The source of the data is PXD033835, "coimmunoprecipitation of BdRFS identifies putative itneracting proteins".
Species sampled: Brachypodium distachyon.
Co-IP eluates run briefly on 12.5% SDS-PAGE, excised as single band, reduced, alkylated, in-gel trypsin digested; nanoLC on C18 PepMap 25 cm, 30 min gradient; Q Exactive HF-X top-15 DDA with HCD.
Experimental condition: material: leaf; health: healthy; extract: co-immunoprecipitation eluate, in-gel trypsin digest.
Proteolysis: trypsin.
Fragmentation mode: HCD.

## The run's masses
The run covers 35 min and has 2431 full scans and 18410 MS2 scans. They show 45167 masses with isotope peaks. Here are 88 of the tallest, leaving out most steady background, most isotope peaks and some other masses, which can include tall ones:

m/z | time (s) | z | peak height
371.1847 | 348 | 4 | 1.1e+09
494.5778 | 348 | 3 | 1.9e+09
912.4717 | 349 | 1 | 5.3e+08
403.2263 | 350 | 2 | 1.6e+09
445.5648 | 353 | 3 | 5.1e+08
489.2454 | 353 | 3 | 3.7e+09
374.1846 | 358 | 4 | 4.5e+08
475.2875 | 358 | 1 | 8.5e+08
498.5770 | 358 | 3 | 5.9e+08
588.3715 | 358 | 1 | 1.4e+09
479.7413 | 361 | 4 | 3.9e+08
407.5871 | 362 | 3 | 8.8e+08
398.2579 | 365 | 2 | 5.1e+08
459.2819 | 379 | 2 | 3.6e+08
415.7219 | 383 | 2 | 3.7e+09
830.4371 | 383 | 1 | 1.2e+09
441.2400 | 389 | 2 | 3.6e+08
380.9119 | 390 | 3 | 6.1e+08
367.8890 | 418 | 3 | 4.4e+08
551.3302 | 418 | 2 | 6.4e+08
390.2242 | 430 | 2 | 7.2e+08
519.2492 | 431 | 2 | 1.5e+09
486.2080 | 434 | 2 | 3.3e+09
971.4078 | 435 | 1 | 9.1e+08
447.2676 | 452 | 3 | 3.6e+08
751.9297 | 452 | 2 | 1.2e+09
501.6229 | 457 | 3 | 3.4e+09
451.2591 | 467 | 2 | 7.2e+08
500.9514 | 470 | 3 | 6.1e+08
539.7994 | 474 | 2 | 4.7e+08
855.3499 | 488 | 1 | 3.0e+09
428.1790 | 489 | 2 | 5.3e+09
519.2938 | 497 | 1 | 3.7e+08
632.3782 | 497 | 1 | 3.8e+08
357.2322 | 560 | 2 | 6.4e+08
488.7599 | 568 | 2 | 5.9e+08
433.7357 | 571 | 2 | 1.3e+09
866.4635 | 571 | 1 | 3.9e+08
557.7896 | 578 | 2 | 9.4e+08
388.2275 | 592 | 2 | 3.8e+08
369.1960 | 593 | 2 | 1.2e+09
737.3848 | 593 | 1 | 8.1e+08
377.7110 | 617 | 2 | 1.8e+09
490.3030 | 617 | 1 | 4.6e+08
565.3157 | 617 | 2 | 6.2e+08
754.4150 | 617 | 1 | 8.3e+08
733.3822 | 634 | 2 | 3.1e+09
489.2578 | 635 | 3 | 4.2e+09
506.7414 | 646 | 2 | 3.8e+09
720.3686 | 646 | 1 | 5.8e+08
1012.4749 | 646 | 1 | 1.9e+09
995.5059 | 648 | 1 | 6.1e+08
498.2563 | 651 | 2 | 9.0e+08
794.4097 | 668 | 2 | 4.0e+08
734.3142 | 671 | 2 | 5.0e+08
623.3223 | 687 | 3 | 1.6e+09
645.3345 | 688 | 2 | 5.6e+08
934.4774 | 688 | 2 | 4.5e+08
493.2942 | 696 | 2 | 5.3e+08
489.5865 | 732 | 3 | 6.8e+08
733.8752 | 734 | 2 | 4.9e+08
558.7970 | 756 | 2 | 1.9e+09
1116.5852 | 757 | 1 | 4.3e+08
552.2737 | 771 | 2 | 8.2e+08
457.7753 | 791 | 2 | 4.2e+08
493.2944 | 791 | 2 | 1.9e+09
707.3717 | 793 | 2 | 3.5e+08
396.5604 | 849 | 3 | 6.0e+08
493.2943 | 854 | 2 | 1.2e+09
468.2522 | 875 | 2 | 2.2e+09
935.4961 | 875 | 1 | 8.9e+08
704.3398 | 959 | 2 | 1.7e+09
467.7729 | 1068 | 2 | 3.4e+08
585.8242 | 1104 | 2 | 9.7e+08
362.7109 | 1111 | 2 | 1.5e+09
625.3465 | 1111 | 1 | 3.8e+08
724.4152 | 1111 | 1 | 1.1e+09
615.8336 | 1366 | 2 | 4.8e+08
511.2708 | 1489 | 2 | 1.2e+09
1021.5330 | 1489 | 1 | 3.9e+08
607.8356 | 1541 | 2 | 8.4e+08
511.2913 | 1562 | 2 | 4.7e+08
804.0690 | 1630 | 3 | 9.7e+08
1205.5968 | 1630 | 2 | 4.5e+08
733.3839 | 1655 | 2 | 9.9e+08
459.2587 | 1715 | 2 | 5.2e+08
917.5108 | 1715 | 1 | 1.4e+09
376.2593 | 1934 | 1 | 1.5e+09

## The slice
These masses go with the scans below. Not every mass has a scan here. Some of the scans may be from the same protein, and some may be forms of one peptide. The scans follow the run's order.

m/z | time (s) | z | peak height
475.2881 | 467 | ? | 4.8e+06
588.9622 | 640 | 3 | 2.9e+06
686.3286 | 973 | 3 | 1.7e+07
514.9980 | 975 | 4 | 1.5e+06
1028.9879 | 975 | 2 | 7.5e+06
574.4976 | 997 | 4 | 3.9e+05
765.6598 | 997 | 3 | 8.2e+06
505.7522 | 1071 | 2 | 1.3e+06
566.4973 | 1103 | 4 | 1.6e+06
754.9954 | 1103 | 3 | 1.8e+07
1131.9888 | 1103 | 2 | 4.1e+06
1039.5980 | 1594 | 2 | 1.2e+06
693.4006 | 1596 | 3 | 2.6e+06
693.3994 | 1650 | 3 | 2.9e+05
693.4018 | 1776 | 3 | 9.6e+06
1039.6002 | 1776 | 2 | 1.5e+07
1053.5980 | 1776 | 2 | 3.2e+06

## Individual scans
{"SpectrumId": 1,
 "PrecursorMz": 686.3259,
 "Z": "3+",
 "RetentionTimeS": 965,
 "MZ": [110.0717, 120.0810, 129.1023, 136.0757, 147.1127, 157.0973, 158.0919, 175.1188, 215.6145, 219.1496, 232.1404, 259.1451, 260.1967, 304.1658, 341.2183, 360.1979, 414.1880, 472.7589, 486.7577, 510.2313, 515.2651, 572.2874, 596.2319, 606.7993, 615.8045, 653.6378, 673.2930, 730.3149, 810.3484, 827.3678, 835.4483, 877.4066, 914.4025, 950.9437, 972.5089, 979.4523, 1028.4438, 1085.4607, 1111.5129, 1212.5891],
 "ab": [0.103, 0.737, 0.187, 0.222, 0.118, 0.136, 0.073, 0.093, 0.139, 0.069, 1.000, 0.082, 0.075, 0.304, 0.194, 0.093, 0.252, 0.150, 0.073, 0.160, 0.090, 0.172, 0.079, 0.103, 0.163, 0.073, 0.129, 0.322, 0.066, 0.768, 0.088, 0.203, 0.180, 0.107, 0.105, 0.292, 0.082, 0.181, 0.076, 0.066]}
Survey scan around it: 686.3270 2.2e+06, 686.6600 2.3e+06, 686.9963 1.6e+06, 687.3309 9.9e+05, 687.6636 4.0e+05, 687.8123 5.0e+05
Marked peaks: 175.1188 = y1 | 232.1404 = y2 | 510.2313 = y4 | 673.2930 = y5 | 730.3149 = y6 | 827.3678 = y7 | 414.1880 = y7^2 | 914.4025 = y8 | 1028.4438 = y9 | 1085.4607 = y10 | 877.4066 = y15^2 | 950.9437 = y16^2 | 979.4523 = y17^2 | 157.0973 = b2 | 304.1658 = b3 | 835.4483 = b7 | 972.5089 = b8 | 486.7577 = b8^2 | 515.2651 = b9^2 | 572.2874 = b10^2 | 615.8045 = b11^2 | 158.0919 = y1-NH3 | 810.3484 = y7-NH3 | 1212.5891 = b11-H2O | 606.7993 = b11-H2O^2 | 129.1023 = a2 | 596.2319 = int PGYYD | 110.0717 = Imm-H | 120.0810 = Imm-F | 136.0757 = Imm-Y
ID: VGFVFREHGNSPGYYDGR
Certainty: 0.99
Protein: a variant or close relative of Ribulose bisphosphate carboxylase small subunit, chloroplastic (LOC100840557, I1IIT7)

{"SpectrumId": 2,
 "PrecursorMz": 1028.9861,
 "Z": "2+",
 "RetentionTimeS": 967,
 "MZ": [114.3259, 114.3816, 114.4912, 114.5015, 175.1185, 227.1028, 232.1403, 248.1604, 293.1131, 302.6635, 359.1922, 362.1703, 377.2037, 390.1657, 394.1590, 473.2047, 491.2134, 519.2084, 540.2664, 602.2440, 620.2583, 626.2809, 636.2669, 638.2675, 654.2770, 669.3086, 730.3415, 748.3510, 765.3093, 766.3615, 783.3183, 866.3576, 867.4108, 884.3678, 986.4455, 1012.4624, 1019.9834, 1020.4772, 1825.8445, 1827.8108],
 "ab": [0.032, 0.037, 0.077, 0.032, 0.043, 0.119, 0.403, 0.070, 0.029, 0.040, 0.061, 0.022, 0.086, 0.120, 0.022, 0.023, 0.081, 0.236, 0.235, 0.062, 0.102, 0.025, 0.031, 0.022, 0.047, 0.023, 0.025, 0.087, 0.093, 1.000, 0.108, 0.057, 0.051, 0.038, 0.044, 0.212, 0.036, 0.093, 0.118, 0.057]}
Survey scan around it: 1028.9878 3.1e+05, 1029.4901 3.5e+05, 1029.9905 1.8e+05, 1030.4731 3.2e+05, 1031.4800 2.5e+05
Marked peaks: 175.1185 = y1 | 232.1403 = y2 | 1825.8445 = b16 | 1019.9834 = p-H2O^2 | 1020.4772 = p-NH3^2
ID: VGFVFREHGNSPGYYDGR
Certainty: 0.60
Protein: a variant or close relative of Ribulose bisphosphate carboxylase small subunit, chloroplastic (LOC100840557, I1IIT7), if the peptide is right

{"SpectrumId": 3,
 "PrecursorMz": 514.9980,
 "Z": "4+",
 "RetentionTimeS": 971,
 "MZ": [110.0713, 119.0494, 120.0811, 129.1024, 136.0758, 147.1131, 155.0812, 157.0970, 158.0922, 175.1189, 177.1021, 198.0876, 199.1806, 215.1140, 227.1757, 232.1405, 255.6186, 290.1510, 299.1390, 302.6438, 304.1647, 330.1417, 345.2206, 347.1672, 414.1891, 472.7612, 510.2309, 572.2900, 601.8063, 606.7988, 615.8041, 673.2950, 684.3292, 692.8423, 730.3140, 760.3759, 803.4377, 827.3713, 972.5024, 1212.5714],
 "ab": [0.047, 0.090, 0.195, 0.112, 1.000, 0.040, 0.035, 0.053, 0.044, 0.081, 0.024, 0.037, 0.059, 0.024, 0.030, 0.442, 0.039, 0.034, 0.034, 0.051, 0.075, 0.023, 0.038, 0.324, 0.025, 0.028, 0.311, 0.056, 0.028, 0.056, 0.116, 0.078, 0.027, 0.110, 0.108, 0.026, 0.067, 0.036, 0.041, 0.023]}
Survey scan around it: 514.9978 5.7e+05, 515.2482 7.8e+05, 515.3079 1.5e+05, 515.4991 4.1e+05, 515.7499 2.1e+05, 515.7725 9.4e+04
Same neutral mass as scan 1, in a different charge state and at about the same time. The peaks in common include scan 1's b11^2, y1, y2, y4, y5, y6, y7 and y7^2.
Marked peaks: 175.1189 = y1 | 232.1405 = y2 | 347.1672 = y3 | 510.2309 = y4 | 255.6186 = y4^2 | 673.2950 = y5 | 730.3140 = y6 | 827.3713 = y7 | 414.1891 = y7^2 | 157.0970 = b2 | 304.1647 = b3 | 972.5024 = b8 | 572.2900 = b10^2 | 615.8041 = b11^2 | 692.8423 = b13^2 | 158.0922 = y1-NH3 | 215.1140 = y2-NH3 | 330.1417 = y3-NH3 | 606.7988 = b11-H2O^2 | 684.3292 = b13-NH3^2 | 129.1024 = a2 | 155.0812 = int PG | 110.0713 = Imm-H | 120.0811 = Imm-F | 136.0758 = Imm-Y
ID: VGFVFREHGNSPGYYDGR
Certainty: 0.99
Protein: a variant or close relative of Ribulose bisphosphate carboxylase small subunit, chloroplastic (LOC100840557, I1IIT7)

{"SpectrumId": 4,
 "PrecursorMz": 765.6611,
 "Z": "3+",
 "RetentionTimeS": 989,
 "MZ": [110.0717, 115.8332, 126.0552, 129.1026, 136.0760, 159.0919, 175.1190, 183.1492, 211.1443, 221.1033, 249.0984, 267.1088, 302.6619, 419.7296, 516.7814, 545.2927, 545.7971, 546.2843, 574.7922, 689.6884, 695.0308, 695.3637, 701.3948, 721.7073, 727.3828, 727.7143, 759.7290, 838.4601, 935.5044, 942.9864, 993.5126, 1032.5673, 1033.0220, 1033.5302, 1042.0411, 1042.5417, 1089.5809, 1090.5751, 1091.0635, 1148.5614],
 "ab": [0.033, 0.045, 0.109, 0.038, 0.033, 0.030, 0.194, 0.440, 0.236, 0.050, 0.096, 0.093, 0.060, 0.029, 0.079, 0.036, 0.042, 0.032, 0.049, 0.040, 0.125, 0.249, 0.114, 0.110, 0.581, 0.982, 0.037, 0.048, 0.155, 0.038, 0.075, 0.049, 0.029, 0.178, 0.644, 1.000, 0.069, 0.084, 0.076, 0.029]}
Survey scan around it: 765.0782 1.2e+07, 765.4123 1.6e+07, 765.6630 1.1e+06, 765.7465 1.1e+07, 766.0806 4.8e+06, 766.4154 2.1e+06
Marked peaks: -
ID: unknown

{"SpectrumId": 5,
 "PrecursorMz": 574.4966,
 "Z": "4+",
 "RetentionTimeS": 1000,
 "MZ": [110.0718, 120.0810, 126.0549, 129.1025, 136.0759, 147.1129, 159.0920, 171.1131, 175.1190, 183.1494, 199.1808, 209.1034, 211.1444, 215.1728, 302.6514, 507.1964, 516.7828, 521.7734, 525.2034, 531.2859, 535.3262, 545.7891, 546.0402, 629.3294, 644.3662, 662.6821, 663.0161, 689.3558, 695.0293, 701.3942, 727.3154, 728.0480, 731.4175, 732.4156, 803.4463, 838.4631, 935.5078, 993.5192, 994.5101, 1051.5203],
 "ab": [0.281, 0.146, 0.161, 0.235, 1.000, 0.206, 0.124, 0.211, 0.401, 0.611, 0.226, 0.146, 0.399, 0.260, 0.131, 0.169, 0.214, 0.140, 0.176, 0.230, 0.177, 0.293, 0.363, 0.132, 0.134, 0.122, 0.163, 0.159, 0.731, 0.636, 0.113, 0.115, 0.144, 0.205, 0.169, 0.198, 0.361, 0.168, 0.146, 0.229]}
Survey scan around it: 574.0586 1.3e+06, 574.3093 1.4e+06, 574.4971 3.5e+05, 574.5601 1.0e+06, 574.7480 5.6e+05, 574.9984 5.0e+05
Marked peaks: 147.1129 = y1 | 727.3154 = y10^2 | 525.2034 = b5 | 129.1025 = y1-H2O | 507.1964 = b5-H2O | 110.0718 = Imm-H | 136.0759 = Imm-Y | 159.0920 = Imm-W
ID: EHGNSPGYYDGRYWTM[Oxidation]W[Dioxidation]K
Certainty: 0.20
Other possibilities: EHGNSPGYYDGRYW[Dioxidation]TM[Oxidation]WK (0.20)
Same sequence; the site is what is uncertain.
Protein: a variant or close relative of Ribulose bisphosphate carboxylase small subunit, chloroplastic (LOC100840557, I1IIT7), if the peptide is right

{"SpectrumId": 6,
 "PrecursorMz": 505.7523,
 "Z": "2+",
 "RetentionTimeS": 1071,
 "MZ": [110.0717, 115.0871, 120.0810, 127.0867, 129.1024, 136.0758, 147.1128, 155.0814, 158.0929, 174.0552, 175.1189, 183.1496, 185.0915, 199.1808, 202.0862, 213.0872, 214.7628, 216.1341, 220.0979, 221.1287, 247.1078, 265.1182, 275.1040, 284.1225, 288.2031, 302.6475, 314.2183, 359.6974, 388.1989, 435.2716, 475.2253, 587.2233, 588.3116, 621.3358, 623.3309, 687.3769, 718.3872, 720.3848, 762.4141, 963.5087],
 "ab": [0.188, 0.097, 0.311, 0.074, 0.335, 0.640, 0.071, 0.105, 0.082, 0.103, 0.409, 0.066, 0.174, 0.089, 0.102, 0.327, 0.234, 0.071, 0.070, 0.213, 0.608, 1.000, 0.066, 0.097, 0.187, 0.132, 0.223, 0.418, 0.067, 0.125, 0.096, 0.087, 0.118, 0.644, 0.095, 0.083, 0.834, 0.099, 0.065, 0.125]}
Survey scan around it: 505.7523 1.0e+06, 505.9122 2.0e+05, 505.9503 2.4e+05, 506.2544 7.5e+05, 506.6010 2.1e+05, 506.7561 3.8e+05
Marked peaks: 175.1189 = y1 | 288.2031 = y2 | 435.2716 = y3 | 621.3358 = y5 | 718.3872 = y6 | 359.6974 = y6^2 | 158.0929 = y1-NH3 | 275.1040 = b2-H2O | 265.1182 = a2 | 185.0915 = int PD-CO | 213.0872 = int PD | 284.1225 = int PDA | 120.0810 = Imm-F | 136.0758 = Imm-Y
ID: EYPDAFIR
Certainty: 0.85
Protein: a variant or close relative of Ribulose bisphosphate carboxylase small subunit, chloroplastic (LOC100840557, I1IIT7)

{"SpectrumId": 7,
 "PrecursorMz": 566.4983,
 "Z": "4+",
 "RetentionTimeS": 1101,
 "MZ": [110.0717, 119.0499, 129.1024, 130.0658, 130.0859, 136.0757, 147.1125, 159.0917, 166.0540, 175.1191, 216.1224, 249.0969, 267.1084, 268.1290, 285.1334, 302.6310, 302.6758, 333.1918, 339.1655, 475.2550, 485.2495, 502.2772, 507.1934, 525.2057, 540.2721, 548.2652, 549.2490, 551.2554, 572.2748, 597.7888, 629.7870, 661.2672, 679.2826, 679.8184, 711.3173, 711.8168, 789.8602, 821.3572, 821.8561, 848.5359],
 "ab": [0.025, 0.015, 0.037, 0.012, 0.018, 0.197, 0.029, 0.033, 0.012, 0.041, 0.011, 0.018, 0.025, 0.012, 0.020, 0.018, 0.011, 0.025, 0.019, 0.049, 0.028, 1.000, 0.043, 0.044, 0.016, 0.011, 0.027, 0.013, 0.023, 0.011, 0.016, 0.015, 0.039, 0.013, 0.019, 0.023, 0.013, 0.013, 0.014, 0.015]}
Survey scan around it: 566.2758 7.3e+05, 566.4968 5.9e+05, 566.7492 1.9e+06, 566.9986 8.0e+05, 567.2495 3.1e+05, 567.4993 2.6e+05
Marked peaks: 147.1125 = y1 | 333.1918 = y2 | 572.2748 = y8^2 | 629.7870 = y9^2 | 711.3173 = y10^2 | 821.3572 = y12^2 | 267.1084 = b2 | 525.2057 = b5 | 679.2826 = b7 | 129.1024 = y1-H2O | 130.0859 = y1-NH3 | 540.2721 = y8-CH4SO^2 | 597.7888 = y9-CH4SO^2 | 249.0969 = b2-H2O | 507.1934 = b5-H2O | 302.6310 = b6-H2O^2 | 661.2672 = b7-H2O | 110.0717 = Imm-H | 136.0757 = Imm-Y | 159.0917 = Imm-W | 711.8168 = y10^2 iso1 | 821.8561 = y12^2 iso1
ID: EHGNSPGYYDGRYWTM[Oxidation]WK
Certainty: 0.98
Protein: a variant or close relative of Ribulose bisphosphate carboxylase small subunit, chloroplastic (LOC100840557, I1IIT7)

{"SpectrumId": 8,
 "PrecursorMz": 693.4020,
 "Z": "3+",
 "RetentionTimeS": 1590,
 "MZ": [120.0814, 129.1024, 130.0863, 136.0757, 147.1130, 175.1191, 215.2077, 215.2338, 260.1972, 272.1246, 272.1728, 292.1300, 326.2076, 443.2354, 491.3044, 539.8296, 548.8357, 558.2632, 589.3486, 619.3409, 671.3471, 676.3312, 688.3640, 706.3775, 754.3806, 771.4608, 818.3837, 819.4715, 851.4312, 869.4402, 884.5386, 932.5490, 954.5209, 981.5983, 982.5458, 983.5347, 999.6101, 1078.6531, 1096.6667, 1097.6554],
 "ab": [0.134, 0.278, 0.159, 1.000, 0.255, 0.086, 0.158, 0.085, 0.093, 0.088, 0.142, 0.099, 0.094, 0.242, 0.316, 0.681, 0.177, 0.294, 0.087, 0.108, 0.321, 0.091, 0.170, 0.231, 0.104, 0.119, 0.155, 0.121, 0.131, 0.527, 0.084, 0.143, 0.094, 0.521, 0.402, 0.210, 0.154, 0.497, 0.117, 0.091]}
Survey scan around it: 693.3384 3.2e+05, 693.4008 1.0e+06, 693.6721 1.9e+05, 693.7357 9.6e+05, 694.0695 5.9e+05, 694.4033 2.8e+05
Marked peaks: 147.1130 = y1 | 260.1972 = y2 | 999.6101 = y9 | 1096.6667 = y10 | 548.8357 = y10^2 | 619.3409 = b5 | 706.3775 = b6 | 869.4402 = b7 | 129.1024 = y1-H2O | 130.0863 = y1-NH3 | 771.4608 = y7-H2O | 884.5386 = y8-H2O | 981.5983 = y9-H2O | 491.3044 = y9-H2O^2 | 1078.6531 = y10-H2O | 539.8296 = y10-H2O^2 | 688.3640 = b6-H2O | 851.4312 = b7-H2O | 120.0814 = Imm-F | 136.0757 = Imm-Y
ID: KFETLSYLPPLTVESLLK
Certainty: 0.90
Protein: a variant or close relative of Ribulose bisphosphate carboxylase small subunit, chloroplastic (LOC100840557, I1IIT7)

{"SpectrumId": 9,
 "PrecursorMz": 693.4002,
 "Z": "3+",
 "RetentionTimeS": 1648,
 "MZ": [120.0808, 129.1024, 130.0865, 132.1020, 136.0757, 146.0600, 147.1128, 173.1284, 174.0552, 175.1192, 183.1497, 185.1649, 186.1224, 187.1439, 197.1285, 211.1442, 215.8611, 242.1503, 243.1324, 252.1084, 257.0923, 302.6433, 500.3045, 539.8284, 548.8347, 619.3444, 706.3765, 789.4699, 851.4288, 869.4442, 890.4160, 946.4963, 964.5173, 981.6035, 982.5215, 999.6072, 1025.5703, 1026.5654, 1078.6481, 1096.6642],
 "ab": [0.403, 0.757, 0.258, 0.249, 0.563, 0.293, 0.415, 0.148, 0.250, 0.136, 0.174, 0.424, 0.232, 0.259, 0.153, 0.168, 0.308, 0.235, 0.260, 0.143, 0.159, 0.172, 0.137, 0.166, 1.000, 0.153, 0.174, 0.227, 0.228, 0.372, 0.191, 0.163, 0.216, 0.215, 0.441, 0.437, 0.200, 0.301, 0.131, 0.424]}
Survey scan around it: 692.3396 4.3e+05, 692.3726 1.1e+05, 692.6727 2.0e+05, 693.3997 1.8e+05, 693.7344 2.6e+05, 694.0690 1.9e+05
The same precursor as scan 8. Recurring here: that scan's b5, b6, b7, y1, y9, y10 and y10^2.
Marked peaks: 147.1128 = y1 | 187.1439 = y3^2 | 789.4699 = y7 | 999.6072 = y9 | 500.3045 = y9^2 | 1096.6642 = y10 | 548.8347 = y10^2 | 619.3444 = b5 | 706.3765 = b6 | 869.4442 = b7 | 982.5215 = b8 | 129.1024 = y1-H2O | 130.0865 = y1-NH3 | 981.6035 = y9-H2O | 1078.6481 = y10-H2O | 539.8284 = y10-H2O^2 | 851.4288 = b7-H2O | 964.5173 = b8-H2O | 183.1497 = int LP-CO | 211.1442 = int LP | 120.0808 = Imm-F | 136.0757 = Imm-Y
ID: KFETLSYLPPLTVESLLK
Certainty: 0.90
Protein: a variant or close relative of Ribulose bisphosphate carboxylase small subunit, chloroplastic (LOC100840557, I1IIT7)

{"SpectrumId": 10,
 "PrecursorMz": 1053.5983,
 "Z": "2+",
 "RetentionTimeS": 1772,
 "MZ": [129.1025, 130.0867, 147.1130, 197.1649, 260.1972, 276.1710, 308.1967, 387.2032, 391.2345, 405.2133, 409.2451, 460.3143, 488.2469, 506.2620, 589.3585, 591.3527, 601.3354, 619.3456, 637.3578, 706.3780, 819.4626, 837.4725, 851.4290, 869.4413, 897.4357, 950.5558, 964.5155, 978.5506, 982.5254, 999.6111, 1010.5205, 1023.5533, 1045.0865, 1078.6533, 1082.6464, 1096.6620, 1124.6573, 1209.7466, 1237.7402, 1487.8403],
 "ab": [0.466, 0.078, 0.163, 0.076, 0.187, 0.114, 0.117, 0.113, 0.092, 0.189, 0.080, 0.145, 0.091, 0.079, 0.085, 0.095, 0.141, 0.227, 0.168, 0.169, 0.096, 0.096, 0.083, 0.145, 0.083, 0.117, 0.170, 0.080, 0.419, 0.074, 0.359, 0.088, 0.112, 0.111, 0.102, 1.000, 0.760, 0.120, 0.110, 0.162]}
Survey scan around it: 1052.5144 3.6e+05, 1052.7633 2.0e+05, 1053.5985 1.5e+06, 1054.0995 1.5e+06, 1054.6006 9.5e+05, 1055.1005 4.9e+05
Against scan 8, the neutral mass is about 28.00 Da heavier. The peaks in common include scan 8's b5, b6, b7, y1 and y2. Moved by the same mass: that scan's y10 to 1124.6573.
Marked peaks: 147.1130 = y1 | 260.1972 = y2 | 460.3143 = y4 | 589.3585 = y5 | 1124.6573 = y10 | 1237.7402 = y11 | 1487.8403 = y13 | 276.1710 = b2 | 405.2133 = b3 | 506.2620 = b4 | 619.3456 = b5 | 706.3780 = b6 | 869.4413 = b7 | 982.5254 = b8 | 129.1025 = y1-H2O | 130.0867 = y1-NH3 | 387.2032 = b3-H2O | 488.2469 = b4-H2O | 601.3354 = b5-H2O | 851.4290 = b7-H2O | 964.5155 = b8-H2O | 591.3527 = a5 | 1045.0865 = p-NH3^2 | 308.1967 = int LPP
ID: KFETLSYLPPLT[Formyl]VESLLK
Certainty: 0.55
Protein: a variant or close relative of Ribulose bisphosphate carboxylase small subunit, chloroplastic (LOC100840557, I1IIT7), if the peptide is right

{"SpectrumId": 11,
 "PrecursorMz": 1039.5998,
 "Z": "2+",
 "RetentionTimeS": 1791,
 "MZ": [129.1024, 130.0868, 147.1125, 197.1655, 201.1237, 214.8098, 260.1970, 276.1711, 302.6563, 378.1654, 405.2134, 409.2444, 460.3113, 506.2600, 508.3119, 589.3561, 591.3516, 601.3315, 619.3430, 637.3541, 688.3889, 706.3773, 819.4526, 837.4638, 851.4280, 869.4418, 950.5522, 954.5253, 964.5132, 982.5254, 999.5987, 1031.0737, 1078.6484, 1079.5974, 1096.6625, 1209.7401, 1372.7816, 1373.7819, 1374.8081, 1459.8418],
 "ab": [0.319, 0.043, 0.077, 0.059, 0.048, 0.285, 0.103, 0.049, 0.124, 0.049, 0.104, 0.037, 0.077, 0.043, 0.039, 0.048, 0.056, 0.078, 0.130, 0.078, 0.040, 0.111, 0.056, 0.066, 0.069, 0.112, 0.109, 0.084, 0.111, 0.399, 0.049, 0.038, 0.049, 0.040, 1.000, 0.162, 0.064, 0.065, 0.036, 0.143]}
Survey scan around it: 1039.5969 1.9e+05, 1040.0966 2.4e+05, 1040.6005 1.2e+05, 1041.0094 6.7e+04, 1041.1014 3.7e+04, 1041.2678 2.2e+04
The same neutral mass as scan 8, at another charge, but 3 min later. The peaks in common include scan 8's b5, b6, b7, y1, y2 and y10.
Marked peaks: 147.1125 = y1 | 260.1970 = y2 | 460.3113 = y4 | 589.3561 = y5 | 1096.6625 = y10 | 1209.7401 = y11 | 1459.8418 = y13 | 276.1711 = b2 | 405.2134 = b3 | 506.2600 = b4 | 619.3430 = b5 | 706.3773 = b6 | 869.4418 = b7 | 982.5254 = b8 | 129.1024 = y1-H2O | 130.0868 = y1-NH3 | 1078.6484 = y10-H2O | 601.3315 = b5-H2O | 851.4280 = b7-H2O | 964.5132 = b8-H2O | 591.3516 = a5 | 954.5253 = a8 | 1031.0737 = p-NH3^2 | 201.1237 = int LS | 378.1654 = int FET | 409.2444 = int PPLT | 508.3119 = int PPLTV | 637.3541 = int PPLTVE
ID: KFETLSYLPPLTVESLLK
Certainty: 0.99
Protein: a variant or close relative of Ribulose bisphosphate carboxylase small subunit, chloroplastic (LOC100840557, I1IIT7)

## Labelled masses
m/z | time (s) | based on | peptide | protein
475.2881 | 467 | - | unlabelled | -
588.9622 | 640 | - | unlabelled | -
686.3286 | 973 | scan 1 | VGFVFREHGNSPGYYDGR | a variant or close relative of Ribulose bisphosphate carboxylase small subunit, chloroplastic (I1IIT7)
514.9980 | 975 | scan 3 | VGFVFREHGNSPGYYDGR | a variant or close relative of Ribulose bisphosphate carboxylase small subunit, chloroplastic (I1IIT7)
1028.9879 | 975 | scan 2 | VGFVFREHGNSPGYYDGR (uncertain) | a variant or close relative of Ribulose bisphosphate carboxylase small subunit, chloroplastic (I1IIT7), if the peptide is right
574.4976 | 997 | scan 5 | EHGNSPGYYDGRYWTM[Oxidation]W[Dioxidation]K (only a guess) | a variant or close relative of Ribulose bisphosphate carboxylase small subunit, chloroplastic (I1IIT7), if the peptide is right
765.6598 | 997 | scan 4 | unlabelled | -
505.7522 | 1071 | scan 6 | EYPDAFIR | a variant or close relative of Ribulose bisphosphate carboxylase small subunit, chloroplastic (I1IIT7)
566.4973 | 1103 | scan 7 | EHGNSPGYYDGRYWTM[Oxidation]WK | a variant or close relative of Ribulose bisphosphate carboxylase small subunit, chloroplastic (I1IIT7)
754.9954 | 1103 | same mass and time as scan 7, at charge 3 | EHGNSPGYYDGRYWTM[Oxidation]WK | a variant or close relative of Ribulose bisphosphate carboxylase small subunit, chloroplastic (I1IIT7)
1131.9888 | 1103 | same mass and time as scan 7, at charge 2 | EHGNSPGYYDGRYWTM[Oxidation]WK | a variant or close relative of Ribulose bisphosphate carboxylase small subunit, chloroplastic (I1IIT7)
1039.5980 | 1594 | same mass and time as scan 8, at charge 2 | KFETLSYLPPLTVESLLK | a variant or close relative of Ribulose bisphosphate carboxylase small subunit, chloroplastic (I1IIT7)
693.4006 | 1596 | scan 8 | KFETLSYLPPLTVESLLK | a variant or close relative of Ribulose bisphosphate carboxylase small subunit, chloroplastic (I1IIT7)
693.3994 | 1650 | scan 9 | KFETLSYLPPLTVESLLK | a variant or close relative of Ribulose bisphosphate carboxylase small subunit, chloroplastic (I1IIT7)
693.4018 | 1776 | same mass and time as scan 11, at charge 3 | KFETLSYLPPLTVESLLK | a variant or close relative of Ribulose bisphosphate carboxylase small subunit, chloroplastic (I1IIT7)
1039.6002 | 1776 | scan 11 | KFETLSYLPPLTVESLLK | a variant or close relative of Ribulose bisphosphate carboxylase small subunit, chloroplastic (I1IIT7)
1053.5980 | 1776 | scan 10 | KFETLSYLPPLT[Formyl]VESLLK (uncertain) | a variant or close relative of Ribulose bisphosphate carboxylase small subunit, chloroplastic (I1IIT7), if the peptide is right

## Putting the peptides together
- Scans 1, 3, 6, 7, 8, 9 and 11: 4 peptides of Ribulose bisphosphate carboxylase small subunit, chloroplastic (LOC100840557, I1IIT7) or of its close relatives. Scans 2, 5 and 10 may belong here too.